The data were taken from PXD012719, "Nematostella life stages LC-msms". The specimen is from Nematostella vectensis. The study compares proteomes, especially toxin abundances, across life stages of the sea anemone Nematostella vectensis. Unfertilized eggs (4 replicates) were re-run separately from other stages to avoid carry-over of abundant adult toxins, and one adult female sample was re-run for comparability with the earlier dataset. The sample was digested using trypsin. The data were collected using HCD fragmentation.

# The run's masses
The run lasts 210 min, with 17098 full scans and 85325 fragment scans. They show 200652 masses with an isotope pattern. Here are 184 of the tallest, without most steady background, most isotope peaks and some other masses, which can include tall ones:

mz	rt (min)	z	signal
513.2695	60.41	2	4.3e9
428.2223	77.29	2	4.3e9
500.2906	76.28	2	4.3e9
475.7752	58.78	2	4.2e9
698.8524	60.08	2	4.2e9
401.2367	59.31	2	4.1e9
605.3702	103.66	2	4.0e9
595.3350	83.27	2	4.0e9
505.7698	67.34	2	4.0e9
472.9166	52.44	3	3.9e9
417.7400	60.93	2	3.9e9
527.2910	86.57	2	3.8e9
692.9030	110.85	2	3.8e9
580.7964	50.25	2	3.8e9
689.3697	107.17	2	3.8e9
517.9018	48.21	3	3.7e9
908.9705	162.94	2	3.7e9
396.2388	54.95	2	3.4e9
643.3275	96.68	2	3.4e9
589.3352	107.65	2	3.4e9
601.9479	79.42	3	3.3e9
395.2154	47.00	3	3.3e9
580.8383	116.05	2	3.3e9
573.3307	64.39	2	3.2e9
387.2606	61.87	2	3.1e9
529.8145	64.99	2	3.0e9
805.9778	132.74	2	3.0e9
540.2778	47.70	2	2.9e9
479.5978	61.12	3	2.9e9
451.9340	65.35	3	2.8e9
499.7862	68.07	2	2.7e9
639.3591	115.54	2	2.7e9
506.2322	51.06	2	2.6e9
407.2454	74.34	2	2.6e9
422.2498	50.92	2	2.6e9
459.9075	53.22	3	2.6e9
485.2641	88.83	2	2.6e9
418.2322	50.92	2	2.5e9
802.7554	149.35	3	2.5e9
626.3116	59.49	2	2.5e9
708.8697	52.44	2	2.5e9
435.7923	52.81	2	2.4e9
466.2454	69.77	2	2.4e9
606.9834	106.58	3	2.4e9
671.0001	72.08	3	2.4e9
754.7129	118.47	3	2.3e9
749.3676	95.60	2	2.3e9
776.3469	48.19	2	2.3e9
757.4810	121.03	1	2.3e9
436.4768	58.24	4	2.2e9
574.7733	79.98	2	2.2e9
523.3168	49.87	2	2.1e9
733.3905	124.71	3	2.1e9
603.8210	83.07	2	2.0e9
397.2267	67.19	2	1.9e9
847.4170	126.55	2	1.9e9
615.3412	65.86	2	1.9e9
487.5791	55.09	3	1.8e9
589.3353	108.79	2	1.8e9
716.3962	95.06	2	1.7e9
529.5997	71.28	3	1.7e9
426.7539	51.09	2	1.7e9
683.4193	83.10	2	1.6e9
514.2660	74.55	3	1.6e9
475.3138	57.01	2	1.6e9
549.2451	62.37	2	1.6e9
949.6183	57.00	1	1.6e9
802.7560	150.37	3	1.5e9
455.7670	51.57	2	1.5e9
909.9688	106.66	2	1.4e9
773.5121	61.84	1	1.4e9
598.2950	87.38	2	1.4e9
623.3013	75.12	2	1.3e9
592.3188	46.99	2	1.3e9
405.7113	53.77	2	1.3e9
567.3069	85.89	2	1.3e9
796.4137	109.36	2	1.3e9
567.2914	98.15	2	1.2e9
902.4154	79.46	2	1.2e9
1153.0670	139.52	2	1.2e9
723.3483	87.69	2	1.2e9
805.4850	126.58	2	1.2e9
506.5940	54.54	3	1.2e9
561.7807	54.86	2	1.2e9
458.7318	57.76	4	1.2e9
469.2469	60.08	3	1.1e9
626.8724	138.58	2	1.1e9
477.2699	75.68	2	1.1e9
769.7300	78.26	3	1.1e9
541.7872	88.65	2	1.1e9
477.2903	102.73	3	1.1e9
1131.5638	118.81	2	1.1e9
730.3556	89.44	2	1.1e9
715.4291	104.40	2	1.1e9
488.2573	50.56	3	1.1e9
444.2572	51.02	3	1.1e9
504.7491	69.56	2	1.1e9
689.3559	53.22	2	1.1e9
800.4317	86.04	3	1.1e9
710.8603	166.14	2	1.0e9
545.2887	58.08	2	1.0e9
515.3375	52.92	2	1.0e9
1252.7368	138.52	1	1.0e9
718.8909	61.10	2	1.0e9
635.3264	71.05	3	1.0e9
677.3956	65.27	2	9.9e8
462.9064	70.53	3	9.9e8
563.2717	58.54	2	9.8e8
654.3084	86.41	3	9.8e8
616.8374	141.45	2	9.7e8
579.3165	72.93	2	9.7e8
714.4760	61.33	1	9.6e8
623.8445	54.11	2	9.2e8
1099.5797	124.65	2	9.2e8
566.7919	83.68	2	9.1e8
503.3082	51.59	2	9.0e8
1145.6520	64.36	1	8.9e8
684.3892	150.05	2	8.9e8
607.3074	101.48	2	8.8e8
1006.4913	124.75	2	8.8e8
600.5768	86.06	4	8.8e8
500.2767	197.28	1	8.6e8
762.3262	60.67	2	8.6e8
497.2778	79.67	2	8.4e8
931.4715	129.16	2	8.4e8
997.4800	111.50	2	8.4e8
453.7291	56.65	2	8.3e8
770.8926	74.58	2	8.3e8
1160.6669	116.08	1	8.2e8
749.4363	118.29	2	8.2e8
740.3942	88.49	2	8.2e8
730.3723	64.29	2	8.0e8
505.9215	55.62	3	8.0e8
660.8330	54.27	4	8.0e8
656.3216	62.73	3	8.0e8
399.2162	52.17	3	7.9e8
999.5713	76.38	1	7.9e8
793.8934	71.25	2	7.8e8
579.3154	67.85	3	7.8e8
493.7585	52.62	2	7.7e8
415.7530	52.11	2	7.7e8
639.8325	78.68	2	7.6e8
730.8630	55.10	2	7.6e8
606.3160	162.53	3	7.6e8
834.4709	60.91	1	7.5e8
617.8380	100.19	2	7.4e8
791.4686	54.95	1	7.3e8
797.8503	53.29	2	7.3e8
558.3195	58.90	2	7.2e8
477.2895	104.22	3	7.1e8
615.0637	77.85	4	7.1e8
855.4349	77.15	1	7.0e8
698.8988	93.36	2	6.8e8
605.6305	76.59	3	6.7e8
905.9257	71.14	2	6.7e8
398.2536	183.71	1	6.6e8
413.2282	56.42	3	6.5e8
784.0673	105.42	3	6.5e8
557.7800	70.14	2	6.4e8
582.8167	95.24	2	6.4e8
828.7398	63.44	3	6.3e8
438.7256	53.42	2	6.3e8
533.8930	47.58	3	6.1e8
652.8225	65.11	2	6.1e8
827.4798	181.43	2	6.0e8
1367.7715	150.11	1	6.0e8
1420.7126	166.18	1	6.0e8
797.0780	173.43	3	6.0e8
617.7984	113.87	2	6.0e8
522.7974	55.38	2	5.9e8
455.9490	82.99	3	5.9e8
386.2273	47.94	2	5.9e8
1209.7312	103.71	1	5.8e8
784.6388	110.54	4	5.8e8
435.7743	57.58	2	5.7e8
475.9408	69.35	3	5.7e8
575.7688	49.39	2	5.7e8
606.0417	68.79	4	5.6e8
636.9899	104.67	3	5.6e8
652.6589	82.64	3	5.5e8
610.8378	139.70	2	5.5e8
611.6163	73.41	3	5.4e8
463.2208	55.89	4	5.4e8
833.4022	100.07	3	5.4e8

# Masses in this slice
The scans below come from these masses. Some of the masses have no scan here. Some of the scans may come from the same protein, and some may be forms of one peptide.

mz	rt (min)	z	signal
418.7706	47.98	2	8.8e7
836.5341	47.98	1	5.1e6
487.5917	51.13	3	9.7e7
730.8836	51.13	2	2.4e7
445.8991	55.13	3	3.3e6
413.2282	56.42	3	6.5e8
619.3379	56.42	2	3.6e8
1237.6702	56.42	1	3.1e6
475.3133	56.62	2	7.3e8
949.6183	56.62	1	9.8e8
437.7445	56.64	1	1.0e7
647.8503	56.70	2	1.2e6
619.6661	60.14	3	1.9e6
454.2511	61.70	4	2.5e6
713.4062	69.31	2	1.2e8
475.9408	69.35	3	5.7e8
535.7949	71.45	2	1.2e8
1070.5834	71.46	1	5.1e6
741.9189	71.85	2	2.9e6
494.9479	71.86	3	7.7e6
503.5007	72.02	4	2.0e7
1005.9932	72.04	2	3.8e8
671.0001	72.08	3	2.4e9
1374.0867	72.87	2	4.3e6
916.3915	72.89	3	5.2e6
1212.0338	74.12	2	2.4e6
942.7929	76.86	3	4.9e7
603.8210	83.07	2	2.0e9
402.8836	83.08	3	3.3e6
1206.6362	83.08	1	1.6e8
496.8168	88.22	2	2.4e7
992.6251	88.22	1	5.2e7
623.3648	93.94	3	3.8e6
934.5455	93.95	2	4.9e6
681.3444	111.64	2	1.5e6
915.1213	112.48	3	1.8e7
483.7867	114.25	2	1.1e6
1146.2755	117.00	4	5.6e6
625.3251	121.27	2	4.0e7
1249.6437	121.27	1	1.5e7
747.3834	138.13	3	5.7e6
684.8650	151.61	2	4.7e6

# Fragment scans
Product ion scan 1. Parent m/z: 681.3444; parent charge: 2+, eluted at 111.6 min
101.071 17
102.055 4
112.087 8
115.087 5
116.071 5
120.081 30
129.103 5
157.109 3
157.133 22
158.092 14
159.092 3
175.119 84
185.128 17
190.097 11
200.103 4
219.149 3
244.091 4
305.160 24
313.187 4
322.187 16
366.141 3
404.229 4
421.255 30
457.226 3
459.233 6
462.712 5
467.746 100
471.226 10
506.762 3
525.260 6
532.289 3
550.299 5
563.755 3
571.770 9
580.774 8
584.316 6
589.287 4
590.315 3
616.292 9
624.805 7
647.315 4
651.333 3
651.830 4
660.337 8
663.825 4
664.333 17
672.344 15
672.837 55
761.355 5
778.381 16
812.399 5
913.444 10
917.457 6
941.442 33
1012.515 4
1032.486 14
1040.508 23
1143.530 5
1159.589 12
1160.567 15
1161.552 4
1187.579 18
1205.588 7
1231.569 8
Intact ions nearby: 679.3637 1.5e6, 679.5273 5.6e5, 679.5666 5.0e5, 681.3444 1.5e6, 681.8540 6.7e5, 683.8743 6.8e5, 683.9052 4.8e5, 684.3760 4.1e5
ID: LAQDRNNEVFR [probable, 90%]
Marked peaks:
101.07	Imm-Q
102.06	Imm-E
112.09	Imm-R-NH3
120.08	Imm-F
157.11	y_1-H2O
157.13	a_2
158.09	y_1-NH3
175.12	y_1
185.13	b_2
200.10	AQ internal
244.09	QD internal
305.16	y_2-NH3
313.19	b_3
322.19	y_2
404.23	y_3-NH3
421.26	y_3
459.23	y_7-NH3++
462.71	b_8-NH3++
467.75	y_7++
471.23	b_8++
525.26	y_8++
532.29	y_4-H2O
550.30	y_4
580.77	y_9-NH3++
584.32	b_5
589.29	y_9++
616.29	y_10-NH3++
624.81	y_10++
647.32	y_5-NH3
664.33	y_5
672.34	prec-H2O++
672.84	prec-NH3++
761.36	y_6-NH3
778.38	y_6
812.40	b_7
913.44	a_8
917.46	y_7-NH3
941.44	b_8
1012.52	a_9
1032.49	y_8-NH3
1040.51	b_9
1159.59	a_10
1187.58	b_10
1231.57	y_10-NH3

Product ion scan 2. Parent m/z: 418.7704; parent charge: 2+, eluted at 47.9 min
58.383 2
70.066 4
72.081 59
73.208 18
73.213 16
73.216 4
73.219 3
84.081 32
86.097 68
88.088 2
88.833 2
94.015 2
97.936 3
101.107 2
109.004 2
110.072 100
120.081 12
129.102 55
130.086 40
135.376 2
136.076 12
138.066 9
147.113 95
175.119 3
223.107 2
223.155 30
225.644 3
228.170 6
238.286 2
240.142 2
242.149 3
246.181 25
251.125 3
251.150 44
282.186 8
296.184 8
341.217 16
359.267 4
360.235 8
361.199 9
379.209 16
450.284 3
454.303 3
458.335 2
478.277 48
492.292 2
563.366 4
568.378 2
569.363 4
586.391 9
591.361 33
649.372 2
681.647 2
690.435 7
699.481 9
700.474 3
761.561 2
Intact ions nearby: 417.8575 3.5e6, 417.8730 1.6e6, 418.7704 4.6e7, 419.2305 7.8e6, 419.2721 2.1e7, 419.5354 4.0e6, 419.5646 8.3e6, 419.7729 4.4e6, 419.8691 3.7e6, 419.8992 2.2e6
ID: HLQVIVK [confident, 99%]
Marked peaks:
72.08	Imm-V
84.08	Imm-K-NH3
86.10	Imm-L/I
101.11	Imm-K
110.07	Imm-H
129.10	y_1-H2O
130.09	y_1-NH3
147.11	y_1
223.16	a_2
228.17	y_2-H2O
242.15	LQ internal
246.18	y_2
251.15	b_2
296.18	b_5++
341.22	LQV internal
359.27	y_3
361.20	b_3-H2O
379.21	b_3
450.28	a_4
454.30	LQVI internal
458.34	y_4
478.28	b_4
563.37	a_5
569.36	y_5-NH3
586.39	y_5
591.36	b_5
690.44	b_6
699.48	y_6

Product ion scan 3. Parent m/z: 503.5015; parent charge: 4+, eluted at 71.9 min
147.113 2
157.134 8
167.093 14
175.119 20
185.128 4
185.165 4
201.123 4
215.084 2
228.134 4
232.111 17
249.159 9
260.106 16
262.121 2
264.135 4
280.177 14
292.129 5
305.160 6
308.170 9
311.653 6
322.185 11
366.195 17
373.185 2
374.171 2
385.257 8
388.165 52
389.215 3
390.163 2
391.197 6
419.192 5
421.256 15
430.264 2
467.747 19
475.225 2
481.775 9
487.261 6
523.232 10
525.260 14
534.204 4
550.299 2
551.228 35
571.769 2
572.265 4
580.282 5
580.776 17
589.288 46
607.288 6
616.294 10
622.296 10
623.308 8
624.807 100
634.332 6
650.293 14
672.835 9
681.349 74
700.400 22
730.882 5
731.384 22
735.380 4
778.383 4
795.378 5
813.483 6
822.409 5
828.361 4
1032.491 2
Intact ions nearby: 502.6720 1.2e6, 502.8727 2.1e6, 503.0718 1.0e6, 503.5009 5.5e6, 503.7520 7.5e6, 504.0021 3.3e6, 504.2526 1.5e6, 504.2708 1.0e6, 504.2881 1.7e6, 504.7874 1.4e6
Against scan 1, the neutral mass is about 649.30 Da heavier. Shared peaks include scan 1's y_2, y_3, y_4, y_6, y_7++, y_8++, y_9++ and y_10++.
ID: C[Carbamidomethyl]VQYVLAQDRNNEVFR [confident, 99%]
Marked peaks:
157.13	LA-CO internal
175.12	y_1
185.13	LA internal
228.13	VQ internal
232.11	a_2
260.11	b_2
264.14	QY-CO internal
292.13	QY internal
305.16	y_2-NH3
322.19	y_2
388.17	b_3
391.20	VQY internal
421.26	y_3
467.75	y_7++
523.23	a_4
525.26	y_8++
534.20	b_4-NH3
550.30	y_4
551.23	b_4
580.28	y_9-H2O++
580.78	y_9-NH3++
589.29	y_9++
616.29	y_10-NH3++
624.81	y_10++
650.29	b_5
672.84	y_11-NH3++
681.35	y_11++
730.88	y_12++
778.38	y_6
1032.49	y_8-NH3

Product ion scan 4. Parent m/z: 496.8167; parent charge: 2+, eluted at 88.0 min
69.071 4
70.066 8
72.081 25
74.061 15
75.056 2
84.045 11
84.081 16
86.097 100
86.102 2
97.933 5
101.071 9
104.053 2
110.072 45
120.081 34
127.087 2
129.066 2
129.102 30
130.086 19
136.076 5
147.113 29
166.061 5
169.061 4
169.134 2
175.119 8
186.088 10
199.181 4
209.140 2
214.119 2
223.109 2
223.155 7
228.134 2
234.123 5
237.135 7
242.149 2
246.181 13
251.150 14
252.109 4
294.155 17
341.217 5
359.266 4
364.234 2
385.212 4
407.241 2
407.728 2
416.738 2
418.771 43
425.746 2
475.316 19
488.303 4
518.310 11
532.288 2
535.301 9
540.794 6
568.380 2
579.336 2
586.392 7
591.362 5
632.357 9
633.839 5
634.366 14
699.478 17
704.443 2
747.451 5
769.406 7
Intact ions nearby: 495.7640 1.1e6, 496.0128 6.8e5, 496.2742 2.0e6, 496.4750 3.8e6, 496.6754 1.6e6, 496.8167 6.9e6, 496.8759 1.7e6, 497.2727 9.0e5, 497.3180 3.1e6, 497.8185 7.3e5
Against scan 2, the neutral mass is about 156.09 Da heavier. Recurring here: scan 2's y_1, y_2, y_3, y_5 and y_6. Shifted by that mass: scan 2's b_2 to 407.24 (b_3 here), b_3 to 535.30 (b_4 here), b_4 to 634.37 (b_5 here), b_5 to 747.45 (b_6 here).
ID: [Carbamyl]-LHLQVIVK [probable, 90%]
Marked peaks:
72.08	Imm-V
84.05	Imm-Q-NH3
84.08	Imm-K-NH3
86.10	Imm-L/I
101.07	Imm-Q
110.07	Imm-H
129.10	a_1
130.09	y_1-NH3
147.11	y_1
223.16	HL-CO internal
228.13	QV internal
242.15	LQ internal
246.18	y_2
251.15	HL internal
294.16	b_2
341.22	LQV internal
359.27	y_3
407.24	b_3
418.77	y_7++
488.30	prec-NH3++
535.30	b_4
586.39	y_5
634.37	b_5
699.48	y_6
747.45	b_6

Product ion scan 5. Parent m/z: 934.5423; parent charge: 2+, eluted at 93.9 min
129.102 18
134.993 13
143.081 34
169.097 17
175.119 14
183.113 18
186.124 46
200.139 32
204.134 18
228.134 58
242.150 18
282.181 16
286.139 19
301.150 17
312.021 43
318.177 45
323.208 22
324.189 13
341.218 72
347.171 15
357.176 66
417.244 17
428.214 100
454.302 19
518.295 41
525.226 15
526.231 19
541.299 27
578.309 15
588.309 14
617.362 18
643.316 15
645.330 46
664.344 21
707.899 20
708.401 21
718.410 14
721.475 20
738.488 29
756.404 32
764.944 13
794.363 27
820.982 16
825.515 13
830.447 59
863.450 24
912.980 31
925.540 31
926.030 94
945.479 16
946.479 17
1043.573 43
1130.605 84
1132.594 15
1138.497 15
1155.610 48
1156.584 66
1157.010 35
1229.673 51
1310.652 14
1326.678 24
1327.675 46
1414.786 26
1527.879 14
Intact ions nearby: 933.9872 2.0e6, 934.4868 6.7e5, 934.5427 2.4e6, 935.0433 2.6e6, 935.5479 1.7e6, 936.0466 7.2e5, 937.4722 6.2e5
ID: QVIIK[Carbamidomethyl]VSPDLTVTVNGK [probable, 90%]
Marked peaks:
129.10	y_1-H2O
186.12	y_2-H2O
200.14	a_2
204.13	y_2
228.13	b_2
301.15	y_3-NH3
318.18	y_3
323.21	b_3-H2O
324.19	b_3-NH3
341.22	b_3
417.24	y_4
454.30	b_4
518.30	y_5
617.36	y_6
707.90	y_13++
708.40	y_13++ isotope
718.41	y_7
738.49	b_6
820.98	y_15++
825.52	b_7
925.54	prec-H2O++
926.03	prec-NH3++
1043.57	y_10
1130.61	y_11
1229.67	y_12
1414.79	y_13
1527.88	y_14

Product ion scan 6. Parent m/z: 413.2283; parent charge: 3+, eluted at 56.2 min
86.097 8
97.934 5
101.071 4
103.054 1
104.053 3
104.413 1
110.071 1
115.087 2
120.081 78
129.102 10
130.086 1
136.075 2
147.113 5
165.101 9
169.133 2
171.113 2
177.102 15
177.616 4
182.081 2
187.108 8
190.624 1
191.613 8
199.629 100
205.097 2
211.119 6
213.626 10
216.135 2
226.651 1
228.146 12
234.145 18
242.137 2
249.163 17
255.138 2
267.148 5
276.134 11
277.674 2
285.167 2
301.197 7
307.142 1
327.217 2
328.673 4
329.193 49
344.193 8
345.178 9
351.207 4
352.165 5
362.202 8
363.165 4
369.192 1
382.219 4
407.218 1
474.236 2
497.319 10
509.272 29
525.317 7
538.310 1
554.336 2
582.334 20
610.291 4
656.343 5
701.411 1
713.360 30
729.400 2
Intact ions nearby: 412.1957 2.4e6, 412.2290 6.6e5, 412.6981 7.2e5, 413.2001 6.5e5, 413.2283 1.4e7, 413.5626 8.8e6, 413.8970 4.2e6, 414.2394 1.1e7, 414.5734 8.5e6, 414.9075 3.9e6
ID: ARTPVGFFQSK [confident, 99%]
Marked peaks:
101.07	Imm-Q
120.08	Imm-F
129.10	y_1-H2O
130.09	y_1-NH3
147.11	y_1
165.10	b_3++
177.10	GF-CO internal
205.10	GF internal
211.12	b_2-NH3
213.63	b_4++
216.14	y_2-H2O
228.15	b_2
234.15	y_2
255.14	y_4++
276.13	FQ internal
301.20	a_3
328.67	y_5++
329.19	b_3
344.19	y_3-H2O
345.18	y_3-NH3
352.17	GFF internal
362.20	y_3
363.17	FQS internal
407.22	prec-H2O+++
497.32	a_5
509.27	y_4
525.32	b_5
554.34	a_6
582.33	b_6
656.34	y_5
701.41	a_7
713.36	y_6
729.40	b_7

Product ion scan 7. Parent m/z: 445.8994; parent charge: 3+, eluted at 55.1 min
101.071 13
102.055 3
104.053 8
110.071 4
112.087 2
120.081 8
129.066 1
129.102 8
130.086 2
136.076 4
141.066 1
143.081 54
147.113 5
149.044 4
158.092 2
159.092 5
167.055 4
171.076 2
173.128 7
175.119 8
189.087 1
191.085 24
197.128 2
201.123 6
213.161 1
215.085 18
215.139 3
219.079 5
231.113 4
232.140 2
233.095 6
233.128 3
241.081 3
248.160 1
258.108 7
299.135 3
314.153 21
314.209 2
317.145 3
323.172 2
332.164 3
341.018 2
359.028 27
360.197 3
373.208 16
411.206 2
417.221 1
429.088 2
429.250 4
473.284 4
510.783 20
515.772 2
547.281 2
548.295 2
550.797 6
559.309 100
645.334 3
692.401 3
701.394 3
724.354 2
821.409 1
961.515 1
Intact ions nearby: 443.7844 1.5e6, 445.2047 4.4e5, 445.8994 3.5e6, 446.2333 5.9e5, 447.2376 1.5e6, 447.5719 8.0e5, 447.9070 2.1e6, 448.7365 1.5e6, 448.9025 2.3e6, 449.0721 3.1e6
ID: SMPYRVQ[Deamidated]IQGR [probable, 95%]
Marked peaks:
101.07	Imm-Q
104.05	Imm-M
112.09	Imm-R-NH3
136.08	Imm-Y
158.09	y_1-NH3
175.12	y_1
191.09	a_2
219.08	b_2
232.14	y_2
360.20	y_3
373.21	y_9+++
417.22	PYR internal
429.25	y_7++
473.28	y_4
510.78	y_8++
550.80	y_9-NH3++
559.31	y_9++
645.33	PYRVQ[Deamidated] internal
701.39	y_6

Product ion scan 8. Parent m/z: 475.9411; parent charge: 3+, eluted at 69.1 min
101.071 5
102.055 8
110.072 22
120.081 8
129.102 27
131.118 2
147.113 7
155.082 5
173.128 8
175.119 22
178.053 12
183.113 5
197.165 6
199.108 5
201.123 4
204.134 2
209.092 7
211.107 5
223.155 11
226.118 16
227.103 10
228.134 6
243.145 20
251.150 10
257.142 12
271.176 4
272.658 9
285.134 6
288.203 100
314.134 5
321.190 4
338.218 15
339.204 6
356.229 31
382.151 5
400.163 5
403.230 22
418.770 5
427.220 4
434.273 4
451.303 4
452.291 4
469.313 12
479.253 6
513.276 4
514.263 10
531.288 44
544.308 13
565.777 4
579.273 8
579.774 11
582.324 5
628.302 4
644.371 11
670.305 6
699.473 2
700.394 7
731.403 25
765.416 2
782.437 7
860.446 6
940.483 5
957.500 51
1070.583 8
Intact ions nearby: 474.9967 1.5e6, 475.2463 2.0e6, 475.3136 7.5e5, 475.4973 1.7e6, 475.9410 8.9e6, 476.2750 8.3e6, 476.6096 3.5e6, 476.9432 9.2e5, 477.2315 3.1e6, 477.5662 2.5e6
ID: INKLPESLQDIR [confident, 99%]
Marked peaks:
101.07	Imm-Q
102.06	Imm-E
173.13	SL-CO internal
175.12	y_1
183.11	SL-H2O internal
199.11	PE-CO internal
201.12	SL internal
209.09	PE-H2O internal
211.11	b_2-NH3
227.10	PE internal
228.13	b_2
243.15	NK internal
257.14	y_4-H2O++
271.18	y_2-NH3
288.20	y_2
314.13	PES internal
338.22	b_3-H2O
339.20	b_3-NH3
356.23	b_3
403.23	y_3
427.22	LPES internal
451.30	b_4-H2O
452.29	b_4-NH3
469.31	b_4
479.25	y_8++
513.28	y_4-H2O
514.26	y_4-NH3
531.29	y_4
644.37	y_5
670.31	PESLQD internal
731.40	y_6
765.42	b_7-NH3
782.44	b_7
860.45	y_7
957.50	y_8
1070.58	y_9

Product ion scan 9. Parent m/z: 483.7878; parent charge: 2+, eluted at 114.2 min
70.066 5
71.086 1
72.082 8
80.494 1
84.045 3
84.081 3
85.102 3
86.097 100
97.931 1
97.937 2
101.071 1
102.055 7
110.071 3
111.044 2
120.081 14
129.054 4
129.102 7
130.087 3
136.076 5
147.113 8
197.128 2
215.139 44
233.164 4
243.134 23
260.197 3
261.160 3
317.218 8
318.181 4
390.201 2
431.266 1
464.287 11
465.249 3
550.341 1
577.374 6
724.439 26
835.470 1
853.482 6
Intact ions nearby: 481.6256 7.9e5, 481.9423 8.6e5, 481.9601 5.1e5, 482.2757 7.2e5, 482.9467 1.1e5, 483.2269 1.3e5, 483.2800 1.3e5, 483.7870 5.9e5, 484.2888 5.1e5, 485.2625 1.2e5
ID: LEFLFGIK [confident, 99%]
Marked peaks:
84.05	Imm-E-H2O
84.08	Imm-K-NH3
86.10	Imm-L/I
102.06	Imm-E
120.08	Imm-F
129.10	y_1-H2O
130.09	y_1-NH3
147.11	y_1
215.14	a_2
233.16	FL-CO internal
243.13	b_2
260.20	y_2
261.16	FL internal
317.22	y_3
318.18	LFG internal
390.20	b_3
431.27	LFGI internal
464.29	y_4
465.25	FLFG internal
577.37	y_5
724.44	y_6
835.47	y_7-H2O
853.48	y_7

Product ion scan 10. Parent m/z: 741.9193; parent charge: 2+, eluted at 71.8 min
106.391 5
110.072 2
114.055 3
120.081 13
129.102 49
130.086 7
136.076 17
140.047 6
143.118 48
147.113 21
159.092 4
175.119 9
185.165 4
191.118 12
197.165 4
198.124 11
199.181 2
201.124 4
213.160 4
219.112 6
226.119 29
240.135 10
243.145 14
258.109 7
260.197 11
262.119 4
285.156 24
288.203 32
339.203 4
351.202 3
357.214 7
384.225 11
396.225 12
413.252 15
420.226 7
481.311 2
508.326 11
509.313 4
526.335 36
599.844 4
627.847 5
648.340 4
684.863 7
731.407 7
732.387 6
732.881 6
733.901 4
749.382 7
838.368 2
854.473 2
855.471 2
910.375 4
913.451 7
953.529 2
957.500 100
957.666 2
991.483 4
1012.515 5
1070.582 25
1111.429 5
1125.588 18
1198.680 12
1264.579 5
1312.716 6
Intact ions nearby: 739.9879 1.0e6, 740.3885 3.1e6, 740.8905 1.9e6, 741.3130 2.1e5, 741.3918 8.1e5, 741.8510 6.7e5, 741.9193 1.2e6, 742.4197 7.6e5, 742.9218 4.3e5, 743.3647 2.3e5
Against scan 8, this peptide measures about 57.02 Da heavier. Recurring here: that scan's y_1, y_2, y_6, y_8 and y_9. Shifted by that mass: scan 8's b_2 to 285.16, b_3 to 413.25, b_4 to 526.34.
ID: [Carbamidomethyl]-INKLPESLQDIR [likely, 80%]
Marked peaks:
143.12	a_1
175.12	y_1
201.12	SL internal
243.15	NK internal
285.16	b_2
288.20	y_2
396.23	b_3-NH3
413.25	b_3
508.33	b_4-H2O
509.31	b_4-NH3
526.34	b_4
599.84	y_10++
731.41	y_6
957.50	y_8
1070.58	y_9
1198.68	y_10
1312.72	y_11

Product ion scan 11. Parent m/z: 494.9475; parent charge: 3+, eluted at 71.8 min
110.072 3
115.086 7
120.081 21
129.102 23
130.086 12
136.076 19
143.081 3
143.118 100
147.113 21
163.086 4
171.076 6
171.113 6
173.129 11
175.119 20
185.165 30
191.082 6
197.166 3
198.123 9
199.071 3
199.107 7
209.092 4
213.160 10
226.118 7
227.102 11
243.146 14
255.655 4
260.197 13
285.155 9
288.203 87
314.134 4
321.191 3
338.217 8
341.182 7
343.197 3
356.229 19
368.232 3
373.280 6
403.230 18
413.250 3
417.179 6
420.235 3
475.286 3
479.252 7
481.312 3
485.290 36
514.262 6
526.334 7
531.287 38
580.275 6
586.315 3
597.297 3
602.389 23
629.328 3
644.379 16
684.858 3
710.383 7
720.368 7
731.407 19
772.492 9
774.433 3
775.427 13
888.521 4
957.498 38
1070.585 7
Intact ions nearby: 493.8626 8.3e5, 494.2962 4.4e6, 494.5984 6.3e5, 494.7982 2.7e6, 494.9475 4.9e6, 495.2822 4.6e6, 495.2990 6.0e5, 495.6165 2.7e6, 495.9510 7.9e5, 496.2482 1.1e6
Against scan 8, the neutral mass is about 57.02 Da heavier. Recurring here: that scan's y_2, y_3, y_4, y_5, y_6, y_8, y_8++ and y_9. Moved by the same mass: scan 8's b_2 to 285.16, b_3 to 413.25, b_4 to 526.33.
ID: [Carbamidomethyl]-INKLPESLQDIR [probable, 90%]
Marked peaks:
143.12	a_1
171.11	b_1
175.12	y_1
198.12	b_3-H2O++
199.11	PE-CO internal
209.09	PE-H2O internal
227.10	PE internal
243.15	NK internal
285.16	b_2
288.20	y_2
314.13	PES internal
356.23	NKL internal
403.23	y_3
413.25	b_3
420.24	b_7++
479.25	y_8++
514.26	y_4-NH3
526.33	b_4
531.29	y_4
644.38	y_5
731.41	y_6
957.50	y_8
1070.59	y_9

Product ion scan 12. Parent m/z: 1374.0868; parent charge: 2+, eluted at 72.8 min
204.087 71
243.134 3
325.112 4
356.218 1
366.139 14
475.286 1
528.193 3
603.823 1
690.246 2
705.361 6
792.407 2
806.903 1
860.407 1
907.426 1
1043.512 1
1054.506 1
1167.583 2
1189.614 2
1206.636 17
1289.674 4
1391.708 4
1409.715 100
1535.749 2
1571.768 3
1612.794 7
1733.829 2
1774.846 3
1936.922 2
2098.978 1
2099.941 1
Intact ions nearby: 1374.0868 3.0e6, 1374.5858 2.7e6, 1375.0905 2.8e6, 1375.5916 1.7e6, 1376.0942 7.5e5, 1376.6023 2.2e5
ID: LELFDN[Glycan:HexNAc2Hex7]QSIK [probable, 90%]
Marked peaks:
204.09	ox HexNAc
243.13	b_2
356.22	b_3
366.14	ox HexHexNAc
475.29	y_4
528.19	ox Hex2HexNAc
603.82	Y0++
705.36	Y1++
806.90	Y2++
860.41	b_7
1043.51	b_9-NH3
1206.64	Y0
1409.72	Y1
1612.79	Y2
1774.85	Y3
1936.92	Y4
2098.98	Y5

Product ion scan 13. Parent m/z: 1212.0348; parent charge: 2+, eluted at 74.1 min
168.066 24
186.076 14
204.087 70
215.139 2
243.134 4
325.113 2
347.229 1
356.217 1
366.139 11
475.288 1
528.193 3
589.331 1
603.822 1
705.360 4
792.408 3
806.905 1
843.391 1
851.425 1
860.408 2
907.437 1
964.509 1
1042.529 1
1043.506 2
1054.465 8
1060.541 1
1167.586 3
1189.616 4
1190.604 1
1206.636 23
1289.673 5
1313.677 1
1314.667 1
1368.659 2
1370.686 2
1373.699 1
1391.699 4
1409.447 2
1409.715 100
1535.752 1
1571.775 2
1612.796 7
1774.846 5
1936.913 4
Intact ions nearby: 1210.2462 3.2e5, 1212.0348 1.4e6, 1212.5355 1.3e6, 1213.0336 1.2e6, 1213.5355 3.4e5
ID: LELFDN[Glycan:HexNAc2Hex5]QSIK [probable, 90%]
Marked peaks:
168.07	ox HexNAc-2H2O
186.08	ox HexNAc-H2O
204.09	ox HexNAc
215.14	a_2
243.13	b_2
347.23	y_3
356.22	b_3
366.14	ox HexHexNAc
475.29	y_4
528.19	ox Hex2HexNAc
589.33	y_5
603.82	Y0++
705.36	Y1++
806.91	Y2++
843.39	b_7-NH3
851.43	y_7
860.41	b_7
964.51	y_8
1043.51	b_9-NH3
1206.64	Y0
1409.72	Y1
1612.80	Y2
1774.85	Y3
1936.91	Y4

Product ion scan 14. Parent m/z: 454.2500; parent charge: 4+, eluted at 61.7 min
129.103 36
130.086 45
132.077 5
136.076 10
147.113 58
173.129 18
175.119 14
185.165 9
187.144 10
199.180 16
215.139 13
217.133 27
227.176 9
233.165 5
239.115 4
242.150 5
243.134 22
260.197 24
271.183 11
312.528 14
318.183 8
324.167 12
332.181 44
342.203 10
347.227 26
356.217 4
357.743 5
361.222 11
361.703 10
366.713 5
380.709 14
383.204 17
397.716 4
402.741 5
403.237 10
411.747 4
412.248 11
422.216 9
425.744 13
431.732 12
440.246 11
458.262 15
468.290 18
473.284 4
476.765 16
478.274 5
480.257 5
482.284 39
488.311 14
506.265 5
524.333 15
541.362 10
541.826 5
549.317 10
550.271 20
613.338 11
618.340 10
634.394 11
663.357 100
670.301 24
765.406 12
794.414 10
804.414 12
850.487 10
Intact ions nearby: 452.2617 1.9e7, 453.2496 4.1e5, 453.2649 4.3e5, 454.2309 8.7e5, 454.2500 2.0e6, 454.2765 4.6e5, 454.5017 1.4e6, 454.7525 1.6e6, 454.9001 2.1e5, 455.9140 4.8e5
ID: LTHQKLELFDNQSIK [confident, 99%]
Marked peaks:
129.10	y_1-H2O
130.09	y_1-NH3
147.11	y_1
187.14	a_2
215.14	b_2
260.20	y_2
347.23	y_3
356.22	LEL internal
361.22	b_6++
425.74	b_7++
458.26	y_4-NH3
473.28	b_8-H2O++
480.26	b_4
482.28	b_8++
613.34	b_10++
850.49	b_7

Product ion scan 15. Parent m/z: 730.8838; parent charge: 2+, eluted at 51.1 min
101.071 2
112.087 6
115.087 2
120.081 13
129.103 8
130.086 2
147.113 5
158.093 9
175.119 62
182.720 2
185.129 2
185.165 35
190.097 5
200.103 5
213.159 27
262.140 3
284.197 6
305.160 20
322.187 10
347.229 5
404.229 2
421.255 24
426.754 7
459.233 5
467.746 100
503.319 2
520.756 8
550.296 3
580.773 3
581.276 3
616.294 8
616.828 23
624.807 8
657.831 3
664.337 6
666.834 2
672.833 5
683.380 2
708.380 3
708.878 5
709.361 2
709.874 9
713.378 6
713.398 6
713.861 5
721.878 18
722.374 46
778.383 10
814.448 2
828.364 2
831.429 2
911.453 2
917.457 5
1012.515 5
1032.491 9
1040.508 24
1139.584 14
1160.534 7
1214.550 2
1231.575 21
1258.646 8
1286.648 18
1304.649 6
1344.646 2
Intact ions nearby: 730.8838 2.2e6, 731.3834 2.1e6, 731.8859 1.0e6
Against scan 1, this peptide measures about 99.08 Da heavier. Recurring here: scan 1's y_1, y_2, y_3, y_4, y_5, y_6, y_7++ and y_10++. Shifted by that mass, divided by the ion's charge: that scan's b_5 to 683.38 (b_6 here), b_8 to 1040.51 (b_9 here), b_8++ to 520.76 (b_9++ here), b_9 to 1139.58 (b_10 here), b_10 to 1286.65 (b_11 here).
ID: VLAQDRNNEVFR [confident, 99%]
Marked peaks:
101.07	Imm-Q
112.09	Imm-R-NH3
120.08	Imm-F
158.09	y_1-NH3
175.12	y_1
185.13	LA internal
185.17	a_2
200.10	AQ internal
213.16	b_2
284.20	b_3
305.16	y_2-NH3
322.19	y_2
404.23	y_3-NH3
421.26	y_3
459.23	y_7-NH3++
467.75	y_7++
520.76	b_9++
550.30	y_4
580.77	y_9-NH3++
581.28	y_9-NH3++ isotope
616.29	y_10-NH3++
624.81	y_10++
664.34	y_5
672.83	y_11-NH3++
683.38	b_6
721.88	prec-H2O++
722.37	prec-NH3++
778.38	y_6
917.46	y_7-NH3
1012.52	a_9
1032.49	y_8-NH3
1040.51	b_9
1139.58	b_10
1160.53	y_9-NH3
1231.58	y_10-NH3
1258.65	a_11
1286.65	b_11

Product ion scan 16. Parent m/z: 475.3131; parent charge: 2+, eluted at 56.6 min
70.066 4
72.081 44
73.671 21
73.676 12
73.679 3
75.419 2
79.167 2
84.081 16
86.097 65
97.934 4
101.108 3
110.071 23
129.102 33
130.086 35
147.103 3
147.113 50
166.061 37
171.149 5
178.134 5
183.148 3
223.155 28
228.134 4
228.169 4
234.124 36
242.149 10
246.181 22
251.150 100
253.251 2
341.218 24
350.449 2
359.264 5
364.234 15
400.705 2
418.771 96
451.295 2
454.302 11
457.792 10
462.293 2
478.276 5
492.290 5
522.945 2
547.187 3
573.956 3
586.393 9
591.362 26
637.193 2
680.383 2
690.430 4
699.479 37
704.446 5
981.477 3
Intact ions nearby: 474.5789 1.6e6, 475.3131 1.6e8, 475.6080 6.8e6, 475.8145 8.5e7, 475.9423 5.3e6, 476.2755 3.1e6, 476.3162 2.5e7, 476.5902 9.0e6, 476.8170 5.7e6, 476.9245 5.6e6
Relative to scan 4, this peptide measures about 43.01 Da lighter. Recurring here: scan 4's y_1, y_2, y_3, y_5, y_6 and y_7++. Moved by the same mass: scan 4's b_2 to 251.15, b_3 to 364.23, b_4 to 492.29, b_5 to 591.36, b_6 to 704.45.
ID: LHLQVIVK [confident, 99%]
Marked peaks:
72.08	Imm-V
84.08	Imm-K-NH3
86.10	Imm-L/I
101.11	Imm-K
110.07	Imm-H
129.10	y_1-H2O
130.09	y_1-NH3
147.11	y_1
223.16	a_2
228.13	QV internal
228.17	y_2-H2O
242.15	LQ internal
246.18	y_2
251.15	b_2
341.22	LQV internal
359.26	y_3
364.23	b_3
418.77	y_7++
454.30	LQVI internal
478.28	HLQV internal
492.29	b_4
586.39	y_5
591.36	b_5
699.48	y_6
704.45	b_6

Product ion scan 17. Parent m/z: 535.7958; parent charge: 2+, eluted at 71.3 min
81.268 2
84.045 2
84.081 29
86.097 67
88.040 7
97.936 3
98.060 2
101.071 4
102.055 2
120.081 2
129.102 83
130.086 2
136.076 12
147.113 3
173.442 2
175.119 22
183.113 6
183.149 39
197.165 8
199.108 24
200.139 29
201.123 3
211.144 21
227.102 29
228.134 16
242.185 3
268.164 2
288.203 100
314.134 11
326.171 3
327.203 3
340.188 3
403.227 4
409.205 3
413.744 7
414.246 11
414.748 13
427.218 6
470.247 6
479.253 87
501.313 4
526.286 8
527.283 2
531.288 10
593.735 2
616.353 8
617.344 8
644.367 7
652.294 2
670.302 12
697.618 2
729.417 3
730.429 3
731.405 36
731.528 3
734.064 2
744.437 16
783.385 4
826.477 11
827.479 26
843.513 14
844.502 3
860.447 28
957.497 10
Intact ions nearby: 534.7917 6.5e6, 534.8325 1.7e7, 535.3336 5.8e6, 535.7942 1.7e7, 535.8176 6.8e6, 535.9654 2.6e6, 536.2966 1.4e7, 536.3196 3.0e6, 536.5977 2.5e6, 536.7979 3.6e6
Relative to scan 8, the neutral mass is about 355.22 Da lighter. Shared peaks include that scan's y_2, y_3, y_4, y_5, y_6, y_7, y_8 and y_8++. Moved by the same mass: scan 8's b_7 to 427.22 (b_4 here).
ID: LPESLQDIR [confident, 99%]
Marked peaks:
84.05	Imm-E-H2O
86.10	Imm-L/I
88.04	Imm-D
101.07	Imm-Q
102.06	Imm-E
175.12	y_1
183.11	SL-H2O internal
183.15	a_2
199.11	PE-CO internal
201.12	SL internal
211.14	b_2
227.10	PE internal
288.20	y_2
314.13	PES internal
340.19	b_3
403.23	y_3
409.21	b_4-H2O
427.22	b_4
470.25	y_8-H2O++
479.25	y_8++
527.28	prec-NH3++
531.29	y_4
644.37	y_5
670.30	PESLQD internal
731.41	y_6
783.39	b_7
860.45	y_7
957.50	y_8

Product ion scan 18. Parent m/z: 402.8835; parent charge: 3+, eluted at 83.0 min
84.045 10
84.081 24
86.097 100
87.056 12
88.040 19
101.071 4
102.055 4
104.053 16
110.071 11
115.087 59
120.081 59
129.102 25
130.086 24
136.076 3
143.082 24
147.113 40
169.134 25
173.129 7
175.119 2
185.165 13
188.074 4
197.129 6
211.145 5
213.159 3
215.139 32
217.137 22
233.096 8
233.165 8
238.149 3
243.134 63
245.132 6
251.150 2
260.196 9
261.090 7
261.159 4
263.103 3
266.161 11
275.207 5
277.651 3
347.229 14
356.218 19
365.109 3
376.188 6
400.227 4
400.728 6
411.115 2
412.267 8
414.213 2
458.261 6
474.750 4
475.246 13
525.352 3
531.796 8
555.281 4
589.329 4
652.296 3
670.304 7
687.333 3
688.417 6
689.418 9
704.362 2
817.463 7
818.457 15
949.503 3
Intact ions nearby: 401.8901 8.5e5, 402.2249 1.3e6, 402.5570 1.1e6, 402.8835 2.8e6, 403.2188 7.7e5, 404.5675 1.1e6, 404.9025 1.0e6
Compared with scan 14, this peptide measures about 607.34 Da lighter. Recurring here: that scan's y_1, y_2 and y_3.
ID: LELFDNQSIK [confident, 99%]
Marked peaks:
84.05	Imm-E-H2O
84.08	Imm-K-NH3
86.10	Imm-L/I
87.06	Imm-N
88.04	Imm-D
101.07	Imm-Q
102.06	Imm-E
120.08	Imm-F
129.10	y_1-H2O
130.09	y_1-NH3
147.11	y_1
215.14	a_2
233.17	LF-CO internal
238.15	y_4++
243.13	b_2
260.20	y_2
261.16	LF internal
263.10	FD internal
347.23	y_3
356.22	b_3
376.19	LFD internal
458.26	y_4-NH3
589.33	y_5
687.33	y_6-NH3
704.36	y_6

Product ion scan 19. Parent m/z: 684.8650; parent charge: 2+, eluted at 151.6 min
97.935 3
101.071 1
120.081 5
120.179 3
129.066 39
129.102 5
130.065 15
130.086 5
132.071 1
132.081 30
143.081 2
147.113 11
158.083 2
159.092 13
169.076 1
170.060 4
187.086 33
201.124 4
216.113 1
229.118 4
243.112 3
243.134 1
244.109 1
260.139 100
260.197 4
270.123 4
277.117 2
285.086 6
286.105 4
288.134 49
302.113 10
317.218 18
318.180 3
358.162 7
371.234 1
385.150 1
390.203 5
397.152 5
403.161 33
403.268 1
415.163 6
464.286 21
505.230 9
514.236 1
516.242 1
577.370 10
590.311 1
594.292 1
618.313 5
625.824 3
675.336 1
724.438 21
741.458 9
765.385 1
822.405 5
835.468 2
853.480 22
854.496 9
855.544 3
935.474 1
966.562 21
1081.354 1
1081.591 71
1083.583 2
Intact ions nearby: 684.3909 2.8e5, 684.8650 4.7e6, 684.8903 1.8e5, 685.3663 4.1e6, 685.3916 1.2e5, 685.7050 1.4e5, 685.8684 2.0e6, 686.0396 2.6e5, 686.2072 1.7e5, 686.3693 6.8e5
Compared with scan 9, this peptide measures about 402.15 Da heavier. Shared peaks include that scan's y_1, y_2, y_3, y_4, y_5, y_6 and y_7.
ID: TWDLEFLFGIK [confident, 99%]
Marked peaks:
120.08	Imm-F
129.10	y_1-H2O
130.09	y_1-NH3
147.11	y_1
159.09	Imm-W
201.12	DL-CO internal
229.12	DL internal
243.13	LE internal
260.14	a_2
260.20	y_2
270.12	b_2-H2O
277.12	EF internal
288.13	b_2
302.11	WD internal
317.22	y_3
318.18	LFG internal
358.16	DLE internal
385.15	b_3-H2O
390.20	LEF internal
403.16	b_3
464.29	y_4
505.23	DLEF internal
516.24	b_4
577.37	y_5
625.82	y_10-NH3++
724.44	y_6
835.47	y_7-H2O
853.48	y_7
966.56	y_8
1081.59	y_9

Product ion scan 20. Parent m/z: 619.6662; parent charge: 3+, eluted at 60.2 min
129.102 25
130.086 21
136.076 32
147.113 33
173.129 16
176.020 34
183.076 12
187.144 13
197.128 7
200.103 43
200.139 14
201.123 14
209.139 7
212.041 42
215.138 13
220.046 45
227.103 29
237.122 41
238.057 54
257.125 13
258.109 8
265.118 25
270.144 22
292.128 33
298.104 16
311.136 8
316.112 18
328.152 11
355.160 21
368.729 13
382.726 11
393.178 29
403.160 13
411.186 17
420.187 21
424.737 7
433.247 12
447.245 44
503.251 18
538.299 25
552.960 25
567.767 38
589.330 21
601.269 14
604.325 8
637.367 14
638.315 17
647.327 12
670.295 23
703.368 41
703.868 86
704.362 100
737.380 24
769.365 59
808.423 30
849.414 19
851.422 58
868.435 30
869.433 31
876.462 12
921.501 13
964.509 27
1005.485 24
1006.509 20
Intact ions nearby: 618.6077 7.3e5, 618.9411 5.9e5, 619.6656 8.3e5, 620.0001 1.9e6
ID: LTHQK[Carbamyl]LELFDNQSIK [possible, 50%]; or [Carbamyl]-LTHQKLELFDNQSIK [unlikely, 25%]
The fragments leave the site open.
Marked peaks, assuming the first:
129.10	y_1-H2O
130.09	y_1-NH3
147.11	y_1
187.14	a_2
197.13	b_2-H2O
215.14	b_2
382.73	b_6++
447.25	b_7++
589.33	y_5
704.36	y_6
851.42	y_7
876.46	b_7-NH3
964.51	y_8

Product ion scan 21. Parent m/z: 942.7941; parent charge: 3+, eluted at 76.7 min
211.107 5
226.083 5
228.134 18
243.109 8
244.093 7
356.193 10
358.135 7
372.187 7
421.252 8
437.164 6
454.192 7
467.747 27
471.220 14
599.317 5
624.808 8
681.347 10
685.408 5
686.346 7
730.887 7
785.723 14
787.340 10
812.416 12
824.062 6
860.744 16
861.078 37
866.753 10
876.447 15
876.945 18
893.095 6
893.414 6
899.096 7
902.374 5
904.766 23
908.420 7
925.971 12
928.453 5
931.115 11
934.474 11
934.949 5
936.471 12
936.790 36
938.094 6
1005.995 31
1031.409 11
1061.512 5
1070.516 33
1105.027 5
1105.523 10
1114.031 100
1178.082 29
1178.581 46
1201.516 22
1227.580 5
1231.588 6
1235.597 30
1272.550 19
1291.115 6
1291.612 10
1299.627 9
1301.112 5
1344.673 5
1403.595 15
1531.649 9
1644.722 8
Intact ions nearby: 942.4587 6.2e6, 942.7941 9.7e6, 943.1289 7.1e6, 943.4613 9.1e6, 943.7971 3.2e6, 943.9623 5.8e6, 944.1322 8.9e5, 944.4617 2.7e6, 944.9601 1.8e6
Compared with scan 3, this peptide measures about 815.38 Da heavier. The peaks in common include scan 3's y_3, y_7++, y_10++, y_11++ and y_12++.
ID: LNQDKPEC[Trioxidation]VQYVLAQDRNNEVFR [probable, 85%]
Marked peaks:
211.11	b_2-NH3
228.13	b_2
356.19	b_3
358.14	NQD internal
372.19	QDK internal
421.25	y_3
454.19	b_4-NH3
467.75	y_7++
471.22	b_4
599.32	b_5
624.81	y_10++
681.35	y_11++
730.89	y_12++
812.42	y_13++
876.45	y_14++
876.95	y_14++ isotope
925.97	y_15++
934.47	y_7
936.79	prec-H2O+++
1105.52	y_18-H2O++
1178.58	y_19++
1227.58	y_20-NH3++
1231.59	y_10-NH3
1291.12	y_21-H2O++
1291.61	y_21-NH3++
1344.67	y_11-NH3

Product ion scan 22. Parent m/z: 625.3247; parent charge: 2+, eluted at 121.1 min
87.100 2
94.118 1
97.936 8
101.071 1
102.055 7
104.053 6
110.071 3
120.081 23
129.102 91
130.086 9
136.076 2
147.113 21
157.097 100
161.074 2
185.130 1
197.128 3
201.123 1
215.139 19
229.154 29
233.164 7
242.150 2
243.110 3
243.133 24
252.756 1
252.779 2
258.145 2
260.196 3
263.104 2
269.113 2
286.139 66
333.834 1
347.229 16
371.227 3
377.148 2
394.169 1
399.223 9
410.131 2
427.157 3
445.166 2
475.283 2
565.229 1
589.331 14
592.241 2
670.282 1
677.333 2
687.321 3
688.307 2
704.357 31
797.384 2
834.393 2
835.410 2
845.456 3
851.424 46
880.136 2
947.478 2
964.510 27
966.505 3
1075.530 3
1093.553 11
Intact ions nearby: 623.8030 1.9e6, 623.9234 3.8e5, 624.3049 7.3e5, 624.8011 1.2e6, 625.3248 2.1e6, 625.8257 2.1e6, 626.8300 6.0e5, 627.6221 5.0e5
Against scan 18, this peptide measures about 43.01 Da heavier. Shared peaks include that scan's y_1, y_2, y_3, y_5 and y_6. Moved by the same mass: scan 18's b_2 to 286.14, b_3 to 399.22.
ID: [Carbamyl]-LELFDNQSIK [probable, 85%]
Marked peaks:
101.07	Imm-Q
102.06	Imm-E
120.08	Imm-F
129.10	a_1
130.09	y_1-NH3
147.11	y_1
157.10	b_1
201.12	SI internal
215.14	EL-CO internal
243.11	NQ internal
243.13	EL internal
258.15	a_2
260.20	y_2
263.10	FD internal
286.14	b_2
347.23	y_3
371.23	a_3
377.15	FDN internal
399.22	b_3
445.17	DNQS internal
475.28	y_4
589.33	y_5
704.36	y_6
834.39	y_7-NH3
851.42	y_7
947.48	y_8-NH3
964.51	y_8
1093.55	y_9

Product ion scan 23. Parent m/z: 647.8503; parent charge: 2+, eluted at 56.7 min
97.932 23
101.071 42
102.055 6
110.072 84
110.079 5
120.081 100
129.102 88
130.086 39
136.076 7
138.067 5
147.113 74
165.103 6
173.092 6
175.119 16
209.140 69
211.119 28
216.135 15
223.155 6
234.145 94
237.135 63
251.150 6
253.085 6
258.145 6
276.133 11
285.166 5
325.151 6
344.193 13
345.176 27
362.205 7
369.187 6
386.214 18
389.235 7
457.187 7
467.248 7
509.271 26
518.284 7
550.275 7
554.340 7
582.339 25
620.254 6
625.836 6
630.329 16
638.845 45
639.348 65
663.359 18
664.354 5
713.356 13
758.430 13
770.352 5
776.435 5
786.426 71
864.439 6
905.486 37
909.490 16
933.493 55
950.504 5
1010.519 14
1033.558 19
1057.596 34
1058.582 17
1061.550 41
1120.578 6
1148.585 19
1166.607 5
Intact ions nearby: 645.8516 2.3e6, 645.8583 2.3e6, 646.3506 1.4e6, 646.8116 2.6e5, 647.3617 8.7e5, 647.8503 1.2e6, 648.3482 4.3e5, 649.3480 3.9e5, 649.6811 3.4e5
Relative to scan 6, the neutral mass is about 57.02 Da heavier. The peaks in common include scan 6's y_1, y_2, y_3, y_4 and y_6. Moved by the same mass: that scan's b_2 to 285.17, b_3 to 386.21, b_5 to 582.34, b_6 to 639.35, b_7 to 786.43.
ID: [Carbamidomethyl]-ARTPVGFFQSK [likely, 65%]
Marked peaks:
101.07	a_1
120.08	Imm-F
129.10	y_1-H2O
130.09	y_1-NH3
147.11	y_1
216.14	y_2-H2O
234.15	y_2
276.13	FQ internal
285.17	b_2
344.19	y_3-H2O
345.18	y_3-NH3
362.21	y_3
369.19	b_3-NH3
386.21	b_3
467.25	b_8++
509.27	y_4
554.34	a_5
582.34	b_5
638.85	prec-H2O++
639.35	b_6
713.36	y_6
758.43	a_7
786.43	b_7
909.49	y_8
933.49	b_8
1010.52	y_9
1033.56	a_9
1061.55	b_9
1148.59	b_10

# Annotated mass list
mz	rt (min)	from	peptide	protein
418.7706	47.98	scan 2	HLQVIVK	Vitellogenin (A7S177)
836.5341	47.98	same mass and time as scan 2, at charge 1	HLQVIVK	Vitellogenin (A7S177)
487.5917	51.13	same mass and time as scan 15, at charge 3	VLAQDRNNEVFR	Vitellogenin (A7S177)
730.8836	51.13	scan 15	VLAQDRNNEVFR	Vitellogenin (A7S177)
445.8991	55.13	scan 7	SMPYRVQ[Deamidated]IQGR	Vitellogenin (A7S177)
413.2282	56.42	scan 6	ARTPVGFFQSK	Vitellogenin (A7S177)
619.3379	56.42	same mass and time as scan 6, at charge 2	ARTPVGFFQSK	Vitellogenin (A7S177)
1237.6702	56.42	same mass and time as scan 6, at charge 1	ARTPVGFFQSK	Vitellogenin (A7S177)
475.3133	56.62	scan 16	LHLQVIVK	Vitellogenin (A7S177)
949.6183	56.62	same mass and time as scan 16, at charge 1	LHLQVIVK	Vitellogenin (A7S177)
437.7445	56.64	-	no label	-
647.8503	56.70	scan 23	[Carbamidomethyl]-ARTPVGFFQSK (uncertain)	Vitellogenin (A7S177), if the peptide is right
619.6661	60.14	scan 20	LTHQK[Carbamyl]LELFDNQSIK (only a guess)	Vitellogenin (A7S177), if the peptide is right
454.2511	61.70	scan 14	LTHQKLELFDNQSIK	Vitellogenin (A7S177)
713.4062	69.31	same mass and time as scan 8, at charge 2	INKLPESLQDIR	Vitellogenin (A7S177)
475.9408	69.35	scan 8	INKLPESLQDIR	Vitellogenin (A7S177)
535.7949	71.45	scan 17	LPESLQDIR	Vitellogenin (A7S177)
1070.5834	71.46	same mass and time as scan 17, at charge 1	LPESLQDIR	Vitellogenin (A7S177)
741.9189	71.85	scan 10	[Carbamidomethyl]-INKLPESLQDIR (uncertain)	Vitellogenin (A7S177), if the peptide is right
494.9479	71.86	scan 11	[Carbamidomethyl]-INKLPESLQDIR	Vitellogenin (A7S177)
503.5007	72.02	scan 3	C[Carbamidomethyl]VQYVLAQDRNNEVFR	Vitellogenin (A7S177)
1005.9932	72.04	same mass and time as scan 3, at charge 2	C[Carbamidomethyl]VQYVLAQDRNNEVFR	Vitellogenin (A7S177)
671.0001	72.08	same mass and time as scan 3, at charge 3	C[Carbamidomethyl]VQYVLAQDRNNEVFR	Vitellogenin (A7S177)
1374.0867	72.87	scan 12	LELFDN[Glycan:HexNAc2Hex7]QSIK	Vitellogenin (A7S177)
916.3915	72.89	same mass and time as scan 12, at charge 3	LELFDN[Glycan:HexNAc2Hex7]QSIK	Vitellogenin (A7S177)
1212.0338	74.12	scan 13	LELFDN[Glycan:HexNAc2Hex5]QSIK	Vitellogenin (A7S177)
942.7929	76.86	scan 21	LNQDKPEC[Trioxidation]VQYVLAQDRNNEVFR	Vitellogenin (A7S177)
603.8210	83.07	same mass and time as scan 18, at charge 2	LELFDNQSIK	Vitellogenin (A7S177)
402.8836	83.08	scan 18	LELFDNQSIK	Vitellogenin (A7S177)
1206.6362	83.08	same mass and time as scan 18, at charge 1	LELFDNQSIK	Vitellogenin (A7S177)
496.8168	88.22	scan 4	[Carbamyl]-LHLQVIVK	Vitellogenin (A7S177)
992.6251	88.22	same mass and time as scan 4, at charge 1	[Carbamyl]-LHLQVIVK	Vitellogenin (A7S177)
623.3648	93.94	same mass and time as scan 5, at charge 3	QVIIK[Carbamidomethyl]VSPDLTVTVNGK	Vitellogenin (A7S177)
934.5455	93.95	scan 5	QVIIK[Carbamidomethyl]VSPDLTVTVNGK	Vitellogenin (A7S177)
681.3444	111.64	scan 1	LAQDRNNEVFR	Vitellogenin (A7S177)
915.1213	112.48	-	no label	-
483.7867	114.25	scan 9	LEFLFGIK	Vitellogenin (A7S177)
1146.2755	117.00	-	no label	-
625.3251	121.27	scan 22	[Carbamyl]-LELFDNQSIK	Vitellogenin (A7S177)
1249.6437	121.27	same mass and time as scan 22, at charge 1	[Carbamyl]-LELFDNQSIK	Vitellogenin (A7S177)
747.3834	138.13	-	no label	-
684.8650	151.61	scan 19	TWDLEFLFGIK	Vitellogenin (A7S177)

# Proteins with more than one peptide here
- Scans 1, 2, 3, 4, 5, 6, 7, 8, 9, 11, 12, 13, 14, 15, 16, 17, 18, 19, 21 and 22: 15 peptides of Vitellogenin (NEMVEDRAFT_v1g205229, A7S177). These scans cover residues 1193-1214, 1284-1294, 1302-1313, 1322-1359, 1370-1377 and 1381-1397 of its 1488 residues. Scans 10, 20 and 23 may belong here too.